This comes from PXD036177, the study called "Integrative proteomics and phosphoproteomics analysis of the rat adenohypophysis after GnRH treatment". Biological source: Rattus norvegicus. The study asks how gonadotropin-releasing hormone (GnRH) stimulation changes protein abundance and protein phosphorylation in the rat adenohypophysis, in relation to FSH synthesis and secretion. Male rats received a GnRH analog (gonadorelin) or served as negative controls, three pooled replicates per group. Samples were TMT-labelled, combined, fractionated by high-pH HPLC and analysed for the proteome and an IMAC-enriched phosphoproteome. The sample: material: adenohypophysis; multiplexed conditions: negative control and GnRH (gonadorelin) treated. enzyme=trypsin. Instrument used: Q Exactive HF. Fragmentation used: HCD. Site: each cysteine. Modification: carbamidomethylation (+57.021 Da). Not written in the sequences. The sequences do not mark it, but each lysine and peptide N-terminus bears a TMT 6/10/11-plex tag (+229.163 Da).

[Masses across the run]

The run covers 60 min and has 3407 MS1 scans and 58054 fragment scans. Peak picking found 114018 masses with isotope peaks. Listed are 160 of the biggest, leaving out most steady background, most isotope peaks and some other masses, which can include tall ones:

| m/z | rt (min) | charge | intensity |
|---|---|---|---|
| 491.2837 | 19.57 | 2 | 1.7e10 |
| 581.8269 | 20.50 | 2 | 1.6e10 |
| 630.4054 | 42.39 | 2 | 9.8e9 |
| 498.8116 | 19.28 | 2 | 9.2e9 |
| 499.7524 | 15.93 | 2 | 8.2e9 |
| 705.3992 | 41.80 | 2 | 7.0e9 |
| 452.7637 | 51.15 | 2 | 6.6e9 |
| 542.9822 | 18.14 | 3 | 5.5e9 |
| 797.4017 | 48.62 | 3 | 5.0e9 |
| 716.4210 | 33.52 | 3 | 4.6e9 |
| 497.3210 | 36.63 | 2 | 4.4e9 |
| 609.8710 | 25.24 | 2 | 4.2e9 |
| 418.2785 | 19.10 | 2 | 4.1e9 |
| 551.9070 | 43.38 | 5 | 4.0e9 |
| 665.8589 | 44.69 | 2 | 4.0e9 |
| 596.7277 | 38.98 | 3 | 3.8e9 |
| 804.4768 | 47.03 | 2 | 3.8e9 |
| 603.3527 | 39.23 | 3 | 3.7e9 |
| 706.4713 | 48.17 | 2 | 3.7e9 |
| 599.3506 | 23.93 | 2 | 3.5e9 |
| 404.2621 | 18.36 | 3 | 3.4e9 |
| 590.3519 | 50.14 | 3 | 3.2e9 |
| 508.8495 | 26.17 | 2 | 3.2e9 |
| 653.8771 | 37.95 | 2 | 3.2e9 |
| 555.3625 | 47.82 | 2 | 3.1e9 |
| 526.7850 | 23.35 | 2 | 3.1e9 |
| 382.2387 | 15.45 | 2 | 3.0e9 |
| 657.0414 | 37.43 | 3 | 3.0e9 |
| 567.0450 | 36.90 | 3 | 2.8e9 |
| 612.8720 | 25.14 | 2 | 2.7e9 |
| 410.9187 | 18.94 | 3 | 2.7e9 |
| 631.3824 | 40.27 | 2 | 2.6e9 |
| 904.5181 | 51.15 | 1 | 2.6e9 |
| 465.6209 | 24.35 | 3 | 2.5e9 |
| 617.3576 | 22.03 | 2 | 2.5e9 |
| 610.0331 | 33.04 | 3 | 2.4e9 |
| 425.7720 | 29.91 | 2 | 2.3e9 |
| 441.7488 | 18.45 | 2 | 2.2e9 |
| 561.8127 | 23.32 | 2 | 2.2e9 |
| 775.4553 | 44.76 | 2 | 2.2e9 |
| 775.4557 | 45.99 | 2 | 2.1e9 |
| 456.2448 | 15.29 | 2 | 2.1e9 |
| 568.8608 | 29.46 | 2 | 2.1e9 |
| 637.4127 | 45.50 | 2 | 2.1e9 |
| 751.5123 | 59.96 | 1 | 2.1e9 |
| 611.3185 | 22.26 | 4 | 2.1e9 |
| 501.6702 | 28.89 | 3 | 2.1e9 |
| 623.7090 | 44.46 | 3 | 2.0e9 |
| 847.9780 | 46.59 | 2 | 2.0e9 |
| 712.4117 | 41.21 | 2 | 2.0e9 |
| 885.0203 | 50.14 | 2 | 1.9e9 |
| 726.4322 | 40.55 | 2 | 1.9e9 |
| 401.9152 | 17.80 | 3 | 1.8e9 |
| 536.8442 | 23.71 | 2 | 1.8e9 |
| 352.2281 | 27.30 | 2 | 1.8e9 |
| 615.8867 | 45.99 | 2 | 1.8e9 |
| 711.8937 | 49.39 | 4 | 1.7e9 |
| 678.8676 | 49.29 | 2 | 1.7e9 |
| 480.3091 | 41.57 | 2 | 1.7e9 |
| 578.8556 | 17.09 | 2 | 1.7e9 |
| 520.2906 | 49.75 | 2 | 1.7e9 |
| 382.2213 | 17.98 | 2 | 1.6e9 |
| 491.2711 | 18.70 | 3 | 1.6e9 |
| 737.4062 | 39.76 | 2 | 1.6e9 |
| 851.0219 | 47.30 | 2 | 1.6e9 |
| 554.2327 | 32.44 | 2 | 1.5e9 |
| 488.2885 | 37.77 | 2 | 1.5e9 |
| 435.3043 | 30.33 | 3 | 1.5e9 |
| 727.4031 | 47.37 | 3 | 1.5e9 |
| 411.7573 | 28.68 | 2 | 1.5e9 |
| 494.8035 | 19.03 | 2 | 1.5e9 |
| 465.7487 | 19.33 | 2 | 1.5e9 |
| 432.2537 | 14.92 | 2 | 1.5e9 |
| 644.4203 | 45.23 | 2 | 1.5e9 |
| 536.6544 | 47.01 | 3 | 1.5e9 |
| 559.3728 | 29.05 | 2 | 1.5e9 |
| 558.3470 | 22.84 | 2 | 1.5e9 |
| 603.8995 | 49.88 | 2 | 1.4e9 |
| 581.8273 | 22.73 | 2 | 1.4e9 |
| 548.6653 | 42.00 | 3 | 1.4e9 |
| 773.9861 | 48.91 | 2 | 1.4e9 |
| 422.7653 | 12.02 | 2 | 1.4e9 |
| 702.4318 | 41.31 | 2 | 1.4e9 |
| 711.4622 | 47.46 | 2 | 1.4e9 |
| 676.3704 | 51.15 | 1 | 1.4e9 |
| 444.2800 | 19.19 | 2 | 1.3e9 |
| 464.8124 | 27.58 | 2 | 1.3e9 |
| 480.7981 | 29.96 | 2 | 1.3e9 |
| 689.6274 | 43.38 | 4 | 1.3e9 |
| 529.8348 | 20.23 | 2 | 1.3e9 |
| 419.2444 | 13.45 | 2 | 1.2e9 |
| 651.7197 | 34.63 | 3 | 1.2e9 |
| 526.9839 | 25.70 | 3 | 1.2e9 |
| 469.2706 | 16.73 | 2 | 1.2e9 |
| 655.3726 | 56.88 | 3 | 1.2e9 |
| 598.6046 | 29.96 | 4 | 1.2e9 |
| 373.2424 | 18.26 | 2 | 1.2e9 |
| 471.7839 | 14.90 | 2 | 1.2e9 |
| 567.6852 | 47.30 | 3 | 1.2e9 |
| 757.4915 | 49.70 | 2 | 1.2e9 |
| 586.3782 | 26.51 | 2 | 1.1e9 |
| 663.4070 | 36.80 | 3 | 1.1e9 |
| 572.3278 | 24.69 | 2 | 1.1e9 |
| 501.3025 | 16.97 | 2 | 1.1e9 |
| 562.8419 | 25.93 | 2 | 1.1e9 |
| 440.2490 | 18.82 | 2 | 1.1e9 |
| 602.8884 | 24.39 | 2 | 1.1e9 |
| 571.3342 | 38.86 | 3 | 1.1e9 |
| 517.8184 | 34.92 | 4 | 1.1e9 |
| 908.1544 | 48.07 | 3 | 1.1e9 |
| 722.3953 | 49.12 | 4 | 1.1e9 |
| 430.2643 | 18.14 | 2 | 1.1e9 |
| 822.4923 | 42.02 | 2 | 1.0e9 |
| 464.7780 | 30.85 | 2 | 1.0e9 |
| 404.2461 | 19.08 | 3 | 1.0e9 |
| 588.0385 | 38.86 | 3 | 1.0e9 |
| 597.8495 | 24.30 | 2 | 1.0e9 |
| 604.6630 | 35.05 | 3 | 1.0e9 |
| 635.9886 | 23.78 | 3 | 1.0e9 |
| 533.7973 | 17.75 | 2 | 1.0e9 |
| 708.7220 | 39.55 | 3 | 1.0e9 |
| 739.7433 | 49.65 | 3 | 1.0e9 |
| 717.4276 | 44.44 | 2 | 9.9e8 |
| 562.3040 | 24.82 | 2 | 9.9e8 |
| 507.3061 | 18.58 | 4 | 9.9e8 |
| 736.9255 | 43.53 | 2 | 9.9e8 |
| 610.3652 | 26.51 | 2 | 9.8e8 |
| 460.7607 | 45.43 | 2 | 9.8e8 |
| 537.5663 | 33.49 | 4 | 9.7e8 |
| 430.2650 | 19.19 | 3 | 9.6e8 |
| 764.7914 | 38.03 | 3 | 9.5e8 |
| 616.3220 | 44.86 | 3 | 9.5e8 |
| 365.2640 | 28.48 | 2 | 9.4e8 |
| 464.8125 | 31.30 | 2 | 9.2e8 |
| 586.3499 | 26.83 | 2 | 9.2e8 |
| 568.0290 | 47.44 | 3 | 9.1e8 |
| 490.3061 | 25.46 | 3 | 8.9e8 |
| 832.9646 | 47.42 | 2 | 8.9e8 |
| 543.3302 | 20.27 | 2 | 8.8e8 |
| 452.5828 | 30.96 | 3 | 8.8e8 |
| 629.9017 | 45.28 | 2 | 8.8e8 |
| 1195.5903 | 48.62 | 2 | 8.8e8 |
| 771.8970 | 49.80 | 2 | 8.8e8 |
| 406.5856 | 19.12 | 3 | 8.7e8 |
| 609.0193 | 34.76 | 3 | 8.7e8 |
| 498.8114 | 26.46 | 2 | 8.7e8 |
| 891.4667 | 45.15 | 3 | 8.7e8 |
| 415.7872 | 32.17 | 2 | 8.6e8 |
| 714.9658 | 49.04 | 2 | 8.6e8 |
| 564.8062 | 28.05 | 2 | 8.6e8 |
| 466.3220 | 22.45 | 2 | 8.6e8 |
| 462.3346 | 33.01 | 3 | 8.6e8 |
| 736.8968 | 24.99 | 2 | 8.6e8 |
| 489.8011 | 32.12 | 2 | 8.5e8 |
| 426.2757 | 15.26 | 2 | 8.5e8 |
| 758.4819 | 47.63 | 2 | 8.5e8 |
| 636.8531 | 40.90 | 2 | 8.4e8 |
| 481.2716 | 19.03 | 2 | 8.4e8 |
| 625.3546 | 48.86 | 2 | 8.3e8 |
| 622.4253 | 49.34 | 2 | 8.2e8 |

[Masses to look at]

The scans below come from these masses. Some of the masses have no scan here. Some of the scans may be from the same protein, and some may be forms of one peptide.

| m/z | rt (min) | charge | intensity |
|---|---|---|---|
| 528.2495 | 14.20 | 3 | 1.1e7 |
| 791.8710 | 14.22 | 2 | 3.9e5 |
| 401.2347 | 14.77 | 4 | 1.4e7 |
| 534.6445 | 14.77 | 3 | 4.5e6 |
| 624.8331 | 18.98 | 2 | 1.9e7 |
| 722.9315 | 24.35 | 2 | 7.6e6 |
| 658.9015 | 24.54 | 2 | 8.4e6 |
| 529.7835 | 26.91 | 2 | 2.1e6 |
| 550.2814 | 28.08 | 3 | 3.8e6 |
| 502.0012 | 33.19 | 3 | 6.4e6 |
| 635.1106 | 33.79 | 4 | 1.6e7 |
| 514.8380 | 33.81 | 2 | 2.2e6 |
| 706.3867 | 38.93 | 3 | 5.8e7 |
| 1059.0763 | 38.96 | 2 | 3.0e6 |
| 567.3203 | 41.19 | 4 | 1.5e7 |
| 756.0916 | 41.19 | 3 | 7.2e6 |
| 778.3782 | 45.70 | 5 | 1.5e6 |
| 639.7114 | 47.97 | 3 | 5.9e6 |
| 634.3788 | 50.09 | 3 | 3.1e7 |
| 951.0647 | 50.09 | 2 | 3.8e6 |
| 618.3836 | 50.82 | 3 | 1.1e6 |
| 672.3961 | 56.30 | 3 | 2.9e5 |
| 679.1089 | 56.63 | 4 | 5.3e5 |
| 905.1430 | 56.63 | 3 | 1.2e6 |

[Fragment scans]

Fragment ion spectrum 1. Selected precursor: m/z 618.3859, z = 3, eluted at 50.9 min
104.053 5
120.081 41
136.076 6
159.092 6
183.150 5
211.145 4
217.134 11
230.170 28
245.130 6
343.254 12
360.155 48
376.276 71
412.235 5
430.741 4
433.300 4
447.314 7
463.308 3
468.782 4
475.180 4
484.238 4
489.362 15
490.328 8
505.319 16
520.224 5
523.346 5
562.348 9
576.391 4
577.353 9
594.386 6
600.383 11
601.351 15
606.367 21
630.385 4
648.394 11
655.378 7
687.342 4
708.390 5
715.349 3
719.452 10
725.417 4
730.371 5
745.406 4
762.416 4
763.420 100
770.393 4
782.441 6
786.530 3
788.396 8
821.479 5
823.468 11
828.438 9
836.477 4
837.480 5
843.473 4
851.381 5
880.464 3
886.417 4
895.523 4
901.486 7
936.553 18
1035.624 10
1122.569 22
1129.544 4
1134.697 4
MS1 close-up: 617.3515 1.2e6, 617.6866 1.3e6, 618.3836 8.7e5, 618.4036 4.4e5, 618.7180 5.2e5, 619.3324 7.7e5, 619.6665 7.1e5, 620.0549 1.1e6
Possible identities: no confident match

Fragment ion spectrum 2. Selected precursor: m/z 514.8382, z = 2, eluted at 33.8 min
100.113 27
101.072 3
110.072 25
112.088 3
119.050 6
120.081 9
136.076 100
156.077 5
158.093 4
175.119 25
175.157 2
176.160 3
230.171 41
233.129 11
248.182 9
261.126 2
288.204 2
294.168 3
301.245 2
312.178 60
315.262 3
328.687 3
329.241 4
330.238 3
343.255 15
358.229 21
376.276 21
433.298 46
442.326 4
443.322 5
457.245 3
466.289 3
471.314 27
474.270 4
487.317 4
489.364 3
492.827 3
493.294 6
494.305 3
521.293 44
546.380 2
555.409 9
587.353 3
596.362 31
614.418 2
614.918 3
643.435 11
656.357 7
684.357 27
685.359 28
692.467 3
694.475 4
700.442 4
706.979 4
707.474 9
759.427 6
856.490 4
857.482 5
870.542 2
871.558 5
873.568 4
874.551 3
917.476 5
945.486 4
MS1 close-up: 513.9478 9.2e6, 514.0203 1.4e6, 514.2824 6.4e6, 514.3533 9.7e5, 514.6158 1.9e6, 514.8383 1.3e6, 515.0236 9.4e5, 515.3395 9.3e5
Possible identities:
* VLIPTTR (confidence 0.80)
* something unlisted (confidence 0.20)
Assigned peaks: 112.088 = immonium R-NH3 | 158.093 = y1-NH3 | 175.119 = y1 | 230.171 = tag ion | 301.245 = a1 | 329.241 = b1 | 442.326 = b2 | 457.245 = y4-NH3 | 474.270 = y4 | 555.409 = b3 | 587.353 = y5 | 700.442 = y6

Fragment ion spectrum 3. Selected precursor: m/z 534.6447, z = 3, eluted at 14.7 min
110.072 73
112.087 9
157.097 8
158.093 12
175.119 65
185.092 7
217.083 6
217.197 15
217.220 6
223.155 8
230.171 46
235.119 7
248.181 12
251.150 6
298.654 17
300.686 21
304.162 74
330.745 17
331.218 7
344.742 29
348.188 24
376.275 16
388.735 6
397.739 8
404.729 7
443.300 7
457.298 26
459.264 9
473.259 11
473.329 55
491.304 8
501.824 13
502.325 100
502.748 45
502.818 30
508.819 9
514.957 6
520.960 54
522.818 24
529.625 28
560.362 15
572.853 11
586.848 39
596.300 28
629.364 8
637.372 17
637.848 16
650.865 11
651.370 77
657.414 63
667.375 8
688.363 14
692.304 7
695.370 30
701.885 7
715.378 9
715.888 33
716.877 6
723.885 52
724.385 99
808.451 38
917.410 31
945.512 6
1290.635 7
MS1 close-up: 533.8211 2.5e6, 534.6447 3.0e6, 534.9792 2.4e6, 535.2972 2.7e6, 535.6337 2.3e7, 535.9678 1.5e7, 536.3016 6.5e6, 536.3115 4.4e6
Possible identities:
* DNHVIHPSPK (confidence 0.99)
Assigned peaks: 110.072 = immonium H | 230.171 = tag ion | 298.654 = b3^2+ | 348.188 = b4^2+ | 376.275 = y1 | 388.735 = y5-H2O^2+ | 397.739 = y5^2+ | 404.729 = b5^2+ | 473.259 = b6^2+ | 473.329 = y2 | 560.362 = y3 | 596.300 = b3 | 629.364 = y9^2+ | 657.414 = y4 | 667.375 = a4 | 695.370 = b4 | 808.451 = b5 | 945.512 = b6

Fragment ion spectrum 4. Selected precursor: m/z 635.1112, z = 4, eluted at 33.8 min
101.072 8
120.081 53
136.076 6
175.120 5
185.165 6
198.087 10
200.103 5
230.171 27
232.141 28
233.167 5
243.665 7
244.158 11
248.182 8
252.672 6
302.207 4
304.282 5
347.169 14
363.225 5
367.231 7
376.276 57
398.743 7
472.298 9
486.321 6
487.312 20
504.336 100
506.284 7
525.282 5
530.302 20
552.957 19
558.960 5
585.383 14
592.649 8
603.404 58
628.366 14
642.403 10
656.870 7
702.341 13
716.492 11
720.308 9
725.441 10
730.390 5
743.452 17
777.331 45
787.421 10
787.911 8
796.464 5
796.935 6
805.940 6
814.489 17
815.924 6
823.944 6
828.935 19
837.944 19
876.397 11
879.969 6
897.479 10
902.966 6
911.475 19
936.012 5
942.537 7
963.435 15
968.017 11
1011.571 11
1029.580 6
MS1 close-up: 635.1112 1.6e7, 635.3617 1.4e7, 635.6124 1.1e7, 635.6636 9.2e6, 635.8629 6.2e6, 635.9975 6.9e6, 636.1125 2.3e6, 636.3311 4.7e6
Possible identities:
* HYGDKPVGM(+15.99)GGTFLVQK (confidence 0.99)
Assigned peaks: 101.072 = immonium Q | 120.081 = immonium F | 136.076 = immonium Y | 230.171 = tag ion | 244.158 = y2-NH3^2+ | 252.672 = y2^2+ | 302.207 = y3^2+ | 367.231 = b1 | 376.276 = y1 | 487.312 = y2-NH3 | 504.336 = y2 | 525.282 = b11^3+ | 530.302 = b2 | 558.960 = b12^3+ | 603.404 = y3 | 628.366 = b7^2+ | 656.870 = b8^2+ | 702.341 = b4 | 716.492 = y4 | 730.390 = b9^2+ | 787.421 = b11^2+ | 828.935 = b12-H2O^2+ | 837.944 = b12^2+ | 902.966 = b13-NH3^2+ | 911.475 = b13^2+ | 968.017 = b14^2+
Another precursor seems to contribute: EILGTAQSVGCNVDGR [z=3] - 175.120 = y1 | 232.141 = y2 | 347.169 = y3 | 472.298 = b2 | 585.383 = b3 | 642.403 = b4 | 720.308 = y6 | 743.452 = b5 | 777.331 = y7 | 814.489 = b6 | 876.397 = y8 | 963.435 = y9 | 1029.580 = b8

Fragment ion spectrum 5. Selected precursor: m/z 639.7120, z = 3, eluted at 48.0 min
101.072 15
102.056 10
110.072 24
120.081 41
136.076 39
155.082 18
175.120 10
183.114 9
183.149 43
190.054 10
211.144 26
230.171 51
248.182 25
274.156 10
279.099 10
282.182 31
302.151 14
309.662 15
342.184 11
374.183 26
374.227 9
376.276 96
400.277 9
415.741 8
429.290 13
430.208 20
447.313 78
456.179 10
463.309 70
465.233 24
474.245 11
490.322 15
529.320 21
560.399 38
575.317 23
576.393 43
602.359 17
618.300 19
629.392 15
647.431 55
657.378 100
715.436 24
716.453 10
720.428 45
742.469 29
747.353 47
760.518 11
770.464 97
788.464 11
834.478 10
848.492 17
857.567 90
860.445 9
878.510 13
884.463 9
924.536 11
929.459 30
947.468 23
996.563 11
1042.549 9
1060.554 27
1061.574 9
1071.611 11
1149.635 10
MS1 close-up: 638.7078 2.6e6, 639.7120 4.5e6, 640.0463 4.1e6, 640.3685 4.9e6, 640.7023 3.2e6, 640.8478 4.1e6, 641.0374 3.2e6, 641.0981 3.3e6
Possible identities:
* GSPM(+15.99)EISLPIALSK (confidence 0.99)
Assigned peaks: 102.056 = immonium E | 230.171 = tag ion | 282.182 = int(PIA) | 374.227 = b2 | 376.276 = y1 | 429.290 = y6^2+ | 463.309 = y2 | 576.393 = y3 | 618.300 = b4 | 647.431 = y4 | 747.353 = b5 | 760.518 = y5 | 857.567 = y6 | 860.445 = b6 | 929.459 = b7-H2O | 947.468 = b7 | 996.563 = b8-CH4SO | 1042.549 = b8-H2O | 1060.554 = b8
Another precursor seems to contribute: GLEQIPGFQCLAK [z=3] - 400.277 = b2 | 447.313 = y2 | 529.320 = b3 | 560.399 = y3 | 657.378 = b4 | 720.428 = y4 | 770.464 = b5 | 848.492 = y5 | 924.536 = b7 | 1071.611 = b8 | 1149.635 = y8

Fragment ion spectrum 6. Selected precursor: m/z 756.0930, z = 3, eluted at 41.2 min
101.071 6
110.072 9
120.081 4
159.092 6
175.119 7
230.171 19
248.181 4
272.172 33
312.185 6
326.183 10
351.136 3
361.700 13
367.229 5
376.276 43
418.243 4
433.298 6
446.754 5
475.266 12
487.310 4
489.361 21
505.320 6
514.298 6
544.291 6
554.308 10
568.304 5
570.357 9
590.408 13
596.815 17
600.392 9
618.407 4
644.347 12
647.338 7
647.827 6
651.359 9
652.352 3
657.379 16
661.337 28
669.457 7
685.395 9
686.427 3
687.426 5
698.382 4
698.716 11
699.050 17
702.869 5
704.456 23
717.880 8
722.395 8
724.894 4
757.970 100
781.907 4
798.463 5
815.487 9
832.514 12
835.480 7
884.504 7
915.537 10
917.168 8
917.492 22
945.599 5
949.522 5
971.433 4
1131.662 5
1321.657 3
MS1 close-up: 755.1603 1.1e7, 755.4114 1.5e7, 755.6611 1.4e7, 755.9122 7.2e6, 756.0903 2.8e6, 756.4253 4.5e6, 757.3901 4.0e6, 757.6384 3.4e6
Possible identities:
* HFHALGGWGELQNTIK (confidence 0.99)
Assigned peaks: 101.071 = immonium Q | 110.072 = immonium H | 120.081 = immonium F | 159.092 = immonium W | 230.171 = tag ion | 326.183 = b3^2+ | 361.700 = b4^2+ | 367.229 = b1 | 376.276 = y1 | 418.243 = b5^2+ | 446.754 = b6^2+ | 475.266 = b7^2+ | 489.361 = y2 | 514.298 = b2 | 568.304 = b8^2+ | 590.408 = y3 | 596.815 = b9^2+ | 651.359 = b3 | 661.337 = b10^2+ | 687.426 = y4-NH3 | 704.456 = y4 | 717.880 = b11^2+ | 722.395 = b4 | 781.907 = b12^2+ | 815.487 = y5-NH3 | 832.514 = y5 | 835.480 = b5 | 945.599 = y6 | 949.522 = b7 | 1131.662 = y8 | 1321.657 = b10

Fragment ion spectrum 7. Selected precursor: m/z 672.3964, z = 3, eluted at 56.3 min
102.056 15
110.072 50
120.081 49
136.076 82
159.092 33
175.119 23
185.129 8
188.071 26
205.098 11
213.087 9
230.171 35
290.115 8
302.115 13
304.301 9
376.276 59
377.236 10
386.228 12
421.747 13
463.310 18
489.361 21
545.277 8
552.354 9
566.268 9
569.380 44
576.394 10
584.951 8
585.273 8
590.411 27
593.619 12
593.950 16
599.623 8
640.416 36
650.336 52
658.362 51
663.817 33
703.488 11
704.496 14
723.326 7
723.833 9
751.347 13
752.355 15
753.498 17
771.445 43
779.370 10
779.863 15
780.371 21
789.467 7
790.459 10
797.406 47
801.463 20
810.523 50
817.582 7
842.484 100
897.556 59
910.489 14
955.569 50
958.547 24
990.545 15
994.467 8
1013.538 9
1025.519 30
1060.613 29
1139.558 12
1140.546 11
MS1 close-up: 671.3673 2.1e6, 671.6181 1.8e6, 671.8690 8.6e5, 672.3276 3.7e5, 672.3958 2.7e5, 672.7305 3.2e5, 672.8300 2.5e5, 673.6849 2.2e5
Possible identities:
* EEGILALYSGIAPALLR (confidence 0.99)
Assigned peaks: 102.056 = immonium E | 136.076 = immonium Y | 175.119 = y1 | 230.171 = tag ion | 545.277 = b3 | 552.354 = y5-NH3 | 569.380 = y5 | 640.416 = y6 | 658.362 = b4 | 753.498 = y7 | 771.445 = b5 | 810.523 = y8 | 842.484 = b6 | 897.556 = y9 | 955.569 = b7 | 1060.613 = y10

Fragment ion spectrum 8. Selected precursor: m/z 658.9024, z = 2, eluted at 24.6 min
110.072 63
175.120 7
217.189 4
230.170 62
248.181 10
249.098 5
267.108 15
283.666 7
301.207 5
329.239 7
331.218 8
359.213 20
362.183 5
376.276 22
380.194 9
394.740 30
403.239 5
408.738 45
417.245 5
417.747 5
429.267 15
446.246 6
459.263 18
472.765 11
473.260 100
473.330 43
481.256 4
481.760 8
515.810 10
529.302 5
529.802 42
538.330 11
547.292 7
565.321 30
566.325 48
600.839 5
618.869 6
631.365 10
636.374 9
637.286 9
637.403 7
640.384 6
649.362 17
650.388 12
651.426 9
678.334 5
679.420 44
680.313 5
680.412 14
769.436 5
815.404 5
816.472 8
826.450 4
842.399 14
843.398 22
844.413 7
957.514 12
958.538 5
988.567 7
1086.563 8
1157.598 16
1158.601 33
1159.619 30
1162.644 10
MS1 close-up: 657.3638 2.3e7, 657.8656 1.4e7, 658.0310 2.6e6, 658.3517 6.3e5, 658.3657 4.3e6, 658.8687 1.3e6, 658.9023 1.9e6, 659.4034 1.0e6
Possible identities:
* VNQELQK (confidence 0.80)
* something unlisted (confidence 0.20)
Assigned peaks: 230.170 = tag ion | 329.239 = b1 | 376.276 = y1 | 650.388 = parent-NH3^2+ | 988.567 = y6

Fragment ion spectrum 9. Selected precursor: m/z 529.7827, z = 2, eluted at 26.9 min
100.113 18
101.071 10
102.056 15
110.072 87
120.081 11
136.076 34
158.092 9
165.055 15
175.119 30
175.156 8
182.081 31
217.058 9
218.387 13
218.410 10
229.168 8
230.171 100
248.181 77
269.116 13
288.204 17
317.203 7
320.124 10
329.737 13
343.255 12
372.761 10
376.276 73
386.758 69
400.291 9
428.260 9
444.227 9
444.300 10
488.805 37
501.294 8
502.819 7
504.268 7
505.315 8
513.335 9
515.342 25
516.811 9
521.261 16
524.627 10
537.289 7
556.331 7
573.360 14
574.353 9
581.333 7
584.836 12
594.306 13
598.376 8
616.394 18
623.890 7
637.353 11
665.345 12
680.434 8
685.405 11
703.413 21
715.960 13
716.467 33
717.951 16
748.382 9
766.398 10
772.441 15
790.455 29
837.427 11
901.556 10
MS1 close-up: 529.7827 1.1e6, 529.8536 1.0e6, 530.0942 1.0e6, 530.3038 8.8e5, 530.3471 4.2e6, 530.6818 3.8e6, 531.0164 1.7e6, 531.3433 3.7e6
Possible identities:
* TLATSSSY (confidence 0.99)
Assigned peaks: 136.076 = immonium Y | 182.081 = y1 | 230.171 = tag ion | 269.116 = y2 | 444.300 = b2 | 515.342 = b3 | 521.261 = parent-NH3^2+ | 598.376 = b4-H2O | 616.394 = b4 | 685.405 = b5-H2O | 703.413 = b5 | 772.441 = b6-H2O | 790.455 = b6

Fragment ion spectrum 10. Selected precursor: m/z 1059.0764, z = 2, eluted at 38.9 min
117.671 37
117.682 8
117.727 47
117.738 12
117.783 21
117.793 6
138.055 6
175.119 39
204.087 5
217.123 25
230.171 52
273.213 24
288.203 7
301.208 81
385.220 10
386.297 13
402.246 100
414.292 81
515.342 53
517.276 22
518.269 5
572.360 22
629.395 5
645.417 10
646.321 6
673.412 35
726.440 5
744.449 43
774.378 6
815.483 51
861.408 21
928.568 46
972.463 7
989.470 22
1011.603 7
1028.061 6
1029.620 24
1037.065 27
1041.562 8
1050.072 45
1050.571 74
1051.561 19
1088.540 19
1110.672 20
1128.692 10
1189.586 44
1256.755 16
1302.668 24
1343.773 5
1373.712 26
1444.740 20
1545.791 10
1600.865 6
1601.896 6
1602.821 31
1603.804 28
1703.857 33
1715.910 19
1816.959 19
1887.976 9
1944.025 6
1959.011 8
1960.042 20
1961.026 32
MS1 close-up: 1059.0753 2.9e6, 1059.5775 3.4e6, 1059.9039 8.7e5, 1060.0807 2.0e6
Possible identities:
* ALTGTAALTVQSQEDNLR (confidence 0.99)
Assigned peaks: 175.119 = y1 | 230.171 = tag ion | 273.213 = a1 | 288.203 = y2 | 301.208 = b1 | 385.220 = y3-NH3 | 386.297 = a2 | 402.246 = y3 | 414.292 = b2 | 515.342 = b3 | 517.276 = y4 | 572.360 = b4 | 645.417 = a5 | 646.321 = y5 | 673.412 = b5 | 726.440 = b6-H2O | 744.449 = b6 | 774.378 = y6 | 815.483 = b7 | 861.408 = y7 | 928.568 = b8 | 989.470 = y8 | 1011.603 = b9-H2O | 1029.620 = b9 | 1050.072 = parent-H2O^2+ | 1050.571 = parent-NH3^2+ | 1088.540 = y9 | 1110.672 = b10-H2O | 1128.692 = b10 | 1189.586 = y10 | 1256.755 = b11 | 1302.668 = y11 | 1343.773 = b12 | 1373.712 = y12 | 1444.740 = y13 | 1545.791 = y14 | 1600.865 = b14 | 1602.821 = y15 | 1703.857 = y16 | 1715.910 = b15 | 1816.959 = y17

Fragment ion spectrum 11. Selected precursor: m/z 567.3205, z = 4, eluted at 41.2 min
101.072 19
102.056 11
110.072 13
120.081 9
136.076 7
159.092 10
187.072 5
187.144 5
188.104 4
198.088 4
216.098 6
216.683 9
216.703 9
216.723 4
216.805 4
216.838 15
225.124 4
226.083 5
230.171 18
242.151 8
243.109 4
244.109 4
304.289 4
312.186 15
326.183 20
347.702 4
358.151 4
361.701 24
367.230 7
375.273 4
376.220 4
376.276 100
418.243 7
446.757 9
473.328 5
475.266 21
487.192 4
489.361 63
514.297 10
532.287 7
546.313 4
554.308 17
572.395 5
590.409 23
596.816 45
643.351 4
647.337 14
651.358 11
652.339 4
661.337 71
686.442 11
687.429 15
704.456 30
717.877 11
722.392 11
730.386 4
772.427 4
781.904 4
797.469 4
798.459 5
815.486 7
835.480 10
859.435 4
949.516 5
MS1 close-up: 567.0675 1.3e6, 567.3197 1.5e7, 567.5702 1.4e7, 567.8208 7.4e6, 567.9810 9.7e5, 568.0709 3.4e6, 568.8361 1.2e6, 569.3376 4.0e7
The same neutral mass as scan 6, in a different charge state and at about the same time. Recurring here: that scan's b9^2+, b10^2+, b11^2+, b12^2+, y1, y2, y3 and y4.
Possible identities:
* HFHALGGWGELQNTIK (confidence 0.99)
Assigned peaks: 101.072 = immonium Q | 102.056 = immonium E | 110.072 = immonium H | 120.081 = immonium F | 159.092 = immonium W | 187.072 = int(GE) | 188.104 = int(NT-CO) | 198.088 = int(NT-H2O) | 216.098 = int(NT) | 230.171 = tag ion | 242.151 = int(LQ) | 243.109 = int(QN) | 244.109 = int(GW) | 326.183 = b3^2+ | 358.151 = int(GGWG) | 361.701 = b4^2+ | 367.230 = b1 | 376.276 = y1 | 418.243 = b5^2+ | 446.757 = b6^2+ | 475.266 = b7^2+ | 489.361 = y2 | 514.297 = b2 | 572.395 = y3-H2O | 590.409 = y3 | 596.816 = b9^2+ | 651.358 = b3 | 661.337 = b10^2+ | 686.442 = y4-H2O | 687.429 = y4-NH3 | 704.456 = y4 | 717.877 = b11^2+ | 722.392 = b4 | 781.904 = b12^2+ | 815.486 = y5-NH3 | 835.480 = b5 | 949.516 = b7

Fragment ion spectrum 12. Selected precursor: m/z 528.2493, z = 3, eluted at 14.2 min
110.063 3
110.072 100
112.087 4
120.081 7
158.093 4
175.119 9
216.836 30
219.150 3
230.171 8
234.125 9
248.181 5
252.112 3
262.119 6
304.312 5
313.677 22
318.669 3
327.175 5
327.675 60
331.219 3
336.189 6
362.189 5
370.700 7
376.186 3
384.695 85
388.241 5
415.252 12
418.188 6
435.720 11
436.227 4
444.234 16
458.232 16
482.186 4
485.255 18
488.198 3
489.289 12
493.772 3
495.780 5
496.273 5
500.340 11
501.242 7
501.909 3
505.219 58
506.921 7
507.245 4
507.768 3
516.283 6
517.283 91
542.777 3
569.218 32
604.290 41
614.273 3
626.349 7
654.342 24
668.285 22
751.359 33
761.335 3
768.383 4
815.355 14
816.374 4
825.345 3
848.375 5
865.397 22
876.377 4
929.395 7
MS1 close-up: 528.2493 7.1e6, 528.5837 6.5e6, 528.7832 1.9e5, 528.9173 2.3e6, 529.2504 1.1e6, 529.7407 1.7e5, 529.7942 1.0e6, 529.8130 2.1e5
Possible identities:
* TGEHNFVSCM(+15.99)R (confidence 0.99)
Assigned peaks: 110.072 = immonium H | 112.087 = immonium R-NH3 | 120.081 = immonium F | 158.093 = y1-NH3 | 175.119 = y1 | 230.171 = tag ion | 234.125 = int(NF-CO) | 252.112 = int(HN) | 262.119 = int(NF) | 318.669 = b4-H2O^2+ | 327.675 = b4^2+ | 331.219 = b1 | 376.186 = b5-NH3^2+ | 384.695 = b5^2+ | 388.241 = b2 | 418.188 = y3-CH4SO | 458.232 = b6^2+ | 482.186 = y3 | 489.289 = a3 | 505.219 = y4-CH4SO | 507.768 = b7^2+ | 517.283 = b3 | 569.218 = y4 | 604.290 = y5-CH4SO | 626.349 = a4 | 654.342 = b4 | 668.285 = y5 | 751.359 = b5-NH3 | 768.383 = b5 | 815.355 = y6 | 865.397 = y7-CH4SO | 929.395 = y7

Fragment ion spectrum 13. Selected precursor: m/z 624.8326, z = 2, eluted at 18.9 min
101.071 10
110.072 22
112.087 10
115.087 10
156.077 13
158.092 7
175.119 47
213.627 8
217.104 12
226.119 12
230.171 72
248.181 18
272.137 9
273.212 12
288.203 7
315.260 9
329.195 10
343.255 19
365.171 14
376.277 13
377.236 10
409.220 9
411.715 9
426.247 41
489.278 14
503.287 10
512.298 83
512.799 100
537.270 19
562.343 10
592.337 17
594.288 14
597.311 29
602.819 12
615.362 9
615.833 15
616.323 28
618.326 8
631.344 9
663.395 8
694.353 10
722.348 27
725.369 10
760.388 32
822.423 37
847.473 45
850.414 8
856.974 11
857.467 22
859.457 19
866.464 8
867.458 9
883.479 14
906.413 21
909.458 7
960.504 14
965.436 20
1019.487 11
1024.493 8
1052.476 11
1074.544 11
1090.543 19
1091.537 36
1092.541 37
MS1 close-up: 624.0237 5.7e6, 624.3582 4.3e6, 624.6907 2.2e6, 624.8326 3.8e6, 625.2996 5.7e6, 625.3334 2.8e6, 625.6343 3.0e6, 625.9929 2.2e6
Possible identities:
* LCQEVTNR (confidence 0.99)
Assigned peaks: 101.071 = immonium Q | 112.087 = immonium R-NH3 | 158.092 = y1-NH3 | 175.119 = y1 | 230.171 = tag ion | 272.137 = y2-NH3 | 315.260 = a1 | 343.255 = b1 | 489.278 = y4 | 503.287 = b2 | 615.833 = parent-H2O^2+ | 616.323 = parent-NH3^2+ | 618.326 = y5 | 631.344 = b3 | 760.388 = b4 | 859.457 = b5 | 906.413 = y7 | 960.504 = b6 | 1074.544 = b7
Another precursor seems to contribute: FCGQQDSPQGNPPGR [z=3] - 329.195 = y3 | 426.247 = y4 | 537.270 = b2 | 594.288 = b3 | 597.311 = y6 | 722.348 = b4 | 725.369 = y7 | 822.423 = y8 | 850.414 = b5 | 909.458 = y9 | 965.436 = b6

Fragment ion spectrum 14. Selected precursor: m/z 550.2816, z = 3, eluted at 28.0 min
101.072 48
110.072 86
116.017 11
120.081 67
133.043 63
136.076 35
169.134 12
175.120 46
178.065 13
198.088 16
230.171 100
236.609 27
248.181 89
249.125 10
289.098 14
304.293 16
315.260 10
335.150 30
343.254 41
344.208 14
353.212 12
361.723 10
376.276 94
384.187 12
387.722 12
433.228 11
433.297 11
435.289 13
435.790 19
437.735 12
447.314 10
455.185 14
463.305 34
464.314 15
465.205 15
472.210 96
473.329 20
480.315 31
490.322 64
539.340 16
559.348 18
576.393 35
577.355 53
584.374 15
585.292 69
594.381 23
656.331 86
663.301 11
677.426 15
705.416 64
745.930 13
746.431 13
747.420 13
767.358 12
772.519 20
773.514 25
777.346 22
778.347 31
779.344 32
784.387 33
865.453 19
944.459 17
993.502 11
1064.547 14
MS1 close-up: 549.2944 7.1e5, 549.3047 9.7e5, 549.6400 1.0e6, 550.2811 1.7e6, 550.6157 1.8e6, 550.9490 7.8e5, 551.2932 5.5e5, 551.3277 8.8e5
Possible identities:
* LFSQCQAIHCR (confidence 0.99)
Assigned peaks: 101.072 = immonium Q | 110.072 = immonium H | 120.081 = immonium F | 133.043 = immonium C(cam) | 175.120 = y1 | 230.171 = tag ion | 236.609 = y3^2+ | 289.098 = int(QC) | 315.260 = a1 | 335.150 = y2 | 343.254 = b1 | 384.187 = y6-NH3^2+ | 455.185 = y3-NH3 | 472.210 = y3 | 490.322 = b2 | 559.348 = b3-H2O | 577.355 = b3 | 585.292 = y4 | 656.331 = y5 | 705.416 = b4 | 767.358 = y6-NH3 | 784.387 = y6 | 865.453 = b5 | 993.502 = b6 | 1064.547 = b7

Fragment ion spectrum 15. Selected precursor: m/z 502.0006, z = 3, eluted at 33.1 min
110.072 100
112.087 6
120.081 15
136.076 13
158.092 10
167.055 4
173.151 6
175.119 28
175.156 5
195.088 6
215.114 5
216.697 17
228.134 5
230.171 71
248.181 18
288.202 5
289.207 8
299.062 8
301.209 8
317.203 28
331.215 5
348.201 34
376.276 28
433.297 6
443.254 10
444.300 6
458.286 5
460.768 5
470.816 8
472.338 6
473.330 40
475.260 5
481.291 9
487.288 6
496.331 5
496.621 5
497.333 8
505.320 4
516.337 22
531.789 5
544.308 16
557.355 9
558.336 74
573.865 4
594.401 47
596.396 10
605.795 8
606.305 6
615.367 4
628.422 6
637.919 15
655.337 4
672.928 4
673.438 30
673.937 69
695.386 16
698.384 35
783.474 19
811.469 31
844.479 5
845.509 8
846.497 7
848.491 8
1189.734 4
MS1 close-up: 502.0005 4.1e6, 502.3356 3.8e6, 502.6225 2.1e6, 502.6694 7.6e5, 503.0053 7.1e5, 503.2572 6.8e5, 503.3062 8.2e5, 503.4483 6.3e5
Possible identities:
* SPFLKPK (confidence 0.95)
Assigned peaks: 120.081 = immonium F | 230.171 = tag ion | 289.207 = a1 | 317.203 = b1 | 376.276 = y1 | 472.338 = y4^2+ | 473.330 = y2 | 496.331 = parent-NH3^3+ | 516.337 = b5^2+ | 594.401 = y6^2+

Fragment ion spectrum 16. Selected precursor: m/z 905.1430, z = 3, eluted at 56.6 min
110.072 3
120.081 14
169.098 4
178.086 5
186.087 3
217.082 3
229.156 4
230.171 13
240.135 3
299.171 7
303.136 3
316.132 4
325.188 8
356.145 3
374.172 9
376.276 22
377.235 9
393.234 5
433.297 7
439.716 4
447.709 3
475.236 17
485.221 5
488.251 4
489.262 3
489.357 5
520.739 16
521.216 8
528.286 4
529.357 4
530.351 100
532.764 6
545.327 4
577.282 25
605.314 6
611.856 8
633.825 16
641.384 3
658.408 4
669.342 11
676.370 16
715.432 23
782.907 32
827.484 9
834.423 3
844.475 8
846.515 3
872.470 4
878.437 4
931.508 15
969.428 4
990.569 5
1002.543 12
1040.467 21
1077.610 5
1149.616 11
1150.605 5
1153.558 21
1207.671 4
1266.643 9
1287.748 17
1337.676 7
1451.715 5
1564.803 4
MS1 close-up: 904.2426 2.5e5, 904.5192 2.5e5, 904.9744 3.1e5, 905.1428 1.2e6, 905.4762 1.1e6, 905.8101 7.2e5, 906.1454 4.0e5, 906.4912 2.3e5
Possible identities:
* YPDFGCALLANLFASEGQPGK (confidence 0.99)
Assigned peaks: 120.081 = immonium F | 186.087 = int(AN) | 217.082 = int(SE) | 230.171 = tag ion | 299.171 = int(LAN) | 376.276 = y1 | 393.234 = b1 | 433.297 = y2 | 530.351 = y3 | 605.314 = b3 | 641.384 = y4-NH3 | 658.408 = y4 | 715.432 = y5 | 844.475 = y6 | 931.508 = y7 | 969.428 = b6 | 1002.543 = y8 | 1040.467 = b7 | 1149.616 = y9 | 1153.558 = b8 | 1266.643 = b9 | 1337.676 = b10 | 1451.715 = b11 | 1564.803 = b12

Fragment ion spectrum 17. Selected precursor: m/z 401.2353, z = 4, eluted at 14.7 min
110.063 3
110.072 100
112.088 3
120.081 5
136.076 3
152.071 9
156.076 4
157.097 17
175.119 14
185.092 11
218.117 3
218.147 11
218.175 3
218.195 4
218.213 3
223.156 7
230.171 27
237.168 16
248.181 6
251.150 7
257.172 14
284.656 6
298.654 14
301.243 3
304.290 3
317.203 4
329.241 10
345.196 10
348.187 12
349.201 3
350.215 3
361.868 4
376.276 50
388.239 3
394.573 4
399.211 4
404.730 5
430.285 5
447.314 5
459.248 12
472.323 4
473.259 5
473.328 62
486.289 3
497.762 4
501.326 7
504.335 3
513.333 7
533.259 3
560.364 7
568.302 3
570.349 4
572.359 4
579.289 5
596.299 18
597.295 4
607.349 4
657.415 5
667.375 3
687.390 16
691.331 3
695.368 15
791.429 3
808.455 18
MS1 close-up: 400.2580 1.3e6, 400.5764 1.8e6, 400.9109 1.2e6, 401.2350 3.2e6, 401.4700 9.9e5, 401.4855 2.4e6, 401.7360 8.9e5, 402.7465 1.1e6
The same neutral mass as scan 3, at another charge and at about the same time. The peaks in common include that scan's b4^2+, b5, b5^2+, b6^2+, y1, y2, y3 and y4.
Possible identities:
* DNHVIHPSPK (confidence 0.99)
Assigned peaks: 110.072 = immonium H | 157.097 = int(PS-CO) | 185.092 = int(PS) | 223.156 = int(IH-CO) | 230.171 = tag ion | 237.168 = y2^2+ | 251.150 = int(IH) | 298.654 = b3^2+ | 317.203 = a1 | 345.196 = b1 | 348.187 = b4^2+ | 376.276 = y1 | 404.730 = b5^2+ | 473.259 = b6^2+ | 473.328 = y2 | 560.364 = y3 | 568.302 = a3 | 596.299 = b3 | 657.415 = y4 | 667.375 = a4 | 695.368 = b4 | 791.429 = b5-NH3 | 808.455 = b5

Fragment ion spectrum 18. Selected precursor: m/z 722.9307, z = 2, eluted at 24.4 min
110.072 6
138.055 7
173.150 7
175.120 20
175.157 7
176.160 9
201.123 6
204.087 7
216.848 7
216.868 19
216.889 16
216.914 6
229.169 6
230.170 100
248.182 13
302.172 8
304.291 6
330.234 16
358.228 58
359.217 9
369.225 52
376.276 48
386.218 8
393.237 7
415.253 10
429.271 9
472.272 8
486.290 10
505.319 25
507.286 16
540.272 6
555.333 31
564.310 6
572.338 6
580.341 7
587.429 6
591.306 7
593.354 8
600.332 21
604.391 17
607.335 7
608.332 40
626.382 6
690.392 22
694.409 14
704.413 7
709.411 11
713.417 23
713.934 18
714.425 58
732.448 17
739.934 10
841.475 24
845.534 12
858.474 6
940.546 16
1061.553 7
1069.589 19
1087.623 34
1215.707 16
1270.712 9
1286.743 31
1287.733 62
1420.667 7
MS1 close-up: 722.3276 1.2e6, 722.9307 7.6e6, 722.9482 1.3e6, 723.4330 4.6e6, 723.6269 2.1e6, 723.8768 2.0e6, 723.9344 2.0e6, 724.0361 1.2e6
Possible identities:
* QGGQLQVEK (confidence 0.99)
Assigned peaks: 230.170 = tag ion | 330.234 = a1 | 358.228 = b1 | 376.276 = y1 | 415.253 = b2 | 472.272 = b3 | 505.319 = y2 | 572.338 = a4 | 600.332 = b4 | 604.391 = y3 | 713.417 = b5 | 713.934 = parent-H2O^2+ | 714.425 = parent-NH3^2+ | 732.448 = y4 | 841.475 = b6 | 845.534 = y5 | 940.546 = b7 | 1069.589 = b8 | 1087.623 = y8

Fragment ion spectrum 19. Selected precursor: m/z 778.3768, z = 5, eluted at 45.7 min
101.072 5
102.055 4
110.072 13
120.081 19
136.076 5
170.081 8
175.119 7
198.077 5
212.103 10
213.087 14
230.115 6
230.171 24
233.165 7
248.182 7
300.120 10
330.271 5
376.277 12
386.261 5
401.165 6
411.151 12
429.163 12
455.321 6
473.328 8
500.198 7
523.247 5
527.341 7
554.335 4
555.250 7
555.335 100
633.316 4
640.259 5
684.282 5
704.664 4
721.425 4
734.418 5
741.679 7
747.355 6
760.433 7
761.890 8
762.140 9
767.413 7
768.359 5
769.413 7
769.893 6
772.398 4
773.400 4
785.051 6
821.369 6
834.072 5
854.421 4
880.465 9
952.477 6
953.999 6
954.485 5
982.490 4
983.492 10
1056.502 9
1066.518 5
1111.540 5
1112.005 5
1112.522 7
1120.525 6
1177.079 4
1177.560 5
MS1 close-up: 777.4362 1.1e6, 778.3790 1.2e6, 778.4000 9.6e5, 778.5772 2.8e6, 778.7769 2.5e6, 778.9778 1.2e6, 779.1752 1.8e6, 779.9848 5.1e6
Possible identities: not identified

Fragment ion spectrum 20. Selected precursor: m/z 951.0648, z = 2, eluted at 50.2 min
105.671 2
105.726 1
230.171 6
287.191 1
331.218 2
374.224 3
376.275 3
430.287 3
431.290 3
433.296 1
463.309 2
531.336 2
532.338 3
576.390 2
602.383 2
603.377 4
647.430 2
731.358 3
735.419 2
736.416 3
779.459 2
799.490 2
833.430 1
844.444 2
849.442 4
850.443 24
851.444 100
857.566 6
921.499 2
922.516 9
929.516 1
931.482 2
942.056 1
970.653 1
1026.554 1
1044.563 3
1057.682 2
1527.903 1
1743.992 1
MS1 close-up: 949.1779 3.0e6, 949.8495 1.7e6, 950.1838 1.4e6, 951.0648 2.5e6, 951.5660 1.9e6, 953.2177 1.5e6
Compared with scan 5, this peptide measures about 16.00 Da lighter. Shared peaks include that scan's b2, y1, y2, y3, y4 and y6. Shifted by that mass: scan 5's b5 to 731.358, b6 to 844.444, b7 to 931.482, b8 to 1044.563.
Possible identities:
* GSPMEISLPIALSK (confidence 0.99)
Assigned peaks: 230.171 = tag ion | 287.191 = b1 | 374.224 = b2 | 376.275 = y1 | 463.309 = y2 | 576.390 = y3 | 647.430 = y4 | 731.358 = b5 | 844.444 = b6 | 857.566 = y6 | 931.482 = b7 | 942.056 = parent-H2O^2+ | 970.653 = y7 | 1026.554 = b8-H2O | 1044.563 = b8 | 1057.682 = y8 | 1527.903 = y12

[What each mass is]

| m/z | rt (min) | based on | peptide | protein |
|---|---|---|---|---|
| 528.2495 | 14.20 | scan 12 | TGEHNFVSCM(+15.99)R | Ester hydrolase C11orf54 homolog (Q5U2Q3) |
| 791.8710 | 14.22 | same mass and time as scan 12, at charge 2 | TGEHNFVSCM(+15.99)R | Ester hydrolase C11orf54 homolog (Q5U2Q3) |
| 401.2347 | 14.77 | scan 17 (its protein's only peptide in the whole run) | DNHVIHPSPK | Gpr108 (rests on one peptide) |
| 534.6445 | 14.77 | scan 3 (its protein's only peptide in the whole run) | DNHVIHPSPK | Gpr108 (rests on one peptide) |
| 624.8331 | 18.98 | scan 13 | LCQEVTNR | Fyco1 |
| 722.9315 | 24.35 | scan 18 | QGGQLQVEK | Fyco1 |
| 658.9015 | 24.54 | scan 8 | VNQELQK (uncertain) | Fyco1, if the peptide is right |
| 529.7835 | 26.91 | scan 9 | TLATSSSY | Fyco1 |
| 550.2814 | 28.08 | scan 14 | LFSQCQAIHCR | Lta4h |
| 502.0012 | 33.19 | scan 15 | SPFLKPK | Fyco1 |
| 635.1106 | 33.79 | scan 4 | HYGDKPVGM(+15.99)GGTFLVQK | Ester hydrolase C11orf54 homolog (Q5U2Q3) |
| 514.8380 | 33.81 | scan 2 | VLIPTTR (uncertain) | Fyco1, if the peptide is right |
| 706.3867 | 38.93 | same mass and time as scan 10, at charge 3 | ALTGTAALTVQSQEDNLR | Lta4h |
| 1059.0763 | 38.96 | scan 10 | ALTGTAALTVQSQEDNLR | Lta4h |
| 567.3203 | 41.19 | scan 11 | HFHALGGWGELQNTIK | Lta4h |
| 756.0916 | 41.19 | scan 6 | HFHALGGWGELQNTIK | Lta4h |
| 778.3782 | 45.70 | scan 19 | unlabelled | - |
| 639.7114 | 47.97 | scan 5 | GSPM(+15.99)EISLPIALSK | Lta4h |
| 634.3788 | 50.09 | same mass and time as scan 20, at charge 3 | GSPMEISLPIALSK | Lta4h |
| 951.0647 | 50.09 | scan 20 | GSPMEISLPIALSK | Lta4h |
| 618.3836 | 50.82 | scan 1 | unlabelled | - |
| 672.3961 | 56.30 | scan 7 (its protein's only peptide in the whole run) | EEGILALYSGIAPALLR | Slc25a14 (rests on one peptide) |
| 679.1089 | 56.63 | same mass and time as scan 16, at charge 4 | YPDFGCALLANLFASEGQPGK | Ester hydrolase C11orf54 homolog (Q5U2Q3) |
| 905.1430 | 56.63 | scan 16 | YPDFGCALLANLFASEGQPGK | Ester hydrolase C11orf54 homolog (Q5U2Q3) |

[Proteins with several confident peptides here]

- Scans 4, 12 and 16: 3 peptides of Ester hydrolase C11orf54 homolog (Q5U2Q3). These scans cover residues 149-169, 179-189 and 195-211 of its 315 residues.
- Scans 5, 6, 10, 11, 14 and 20: 4 peptides of Leukotriene A-4 hydrolase (Lta4h, P30349). These scans cover residues 34-51, 84-97, 132-142 and 340-355 of its 611 residues.
- Scans 9, 13, 15 and 18: 4 peptides of FYVE and coiled-coil domain-containing protein 1 (Fyco1, D3Z9D2). These scans cover residues 139-145, 182-189, 269-277 and 1082-1089 of its 1451 residues. Scans 2 and 8 may belong here too.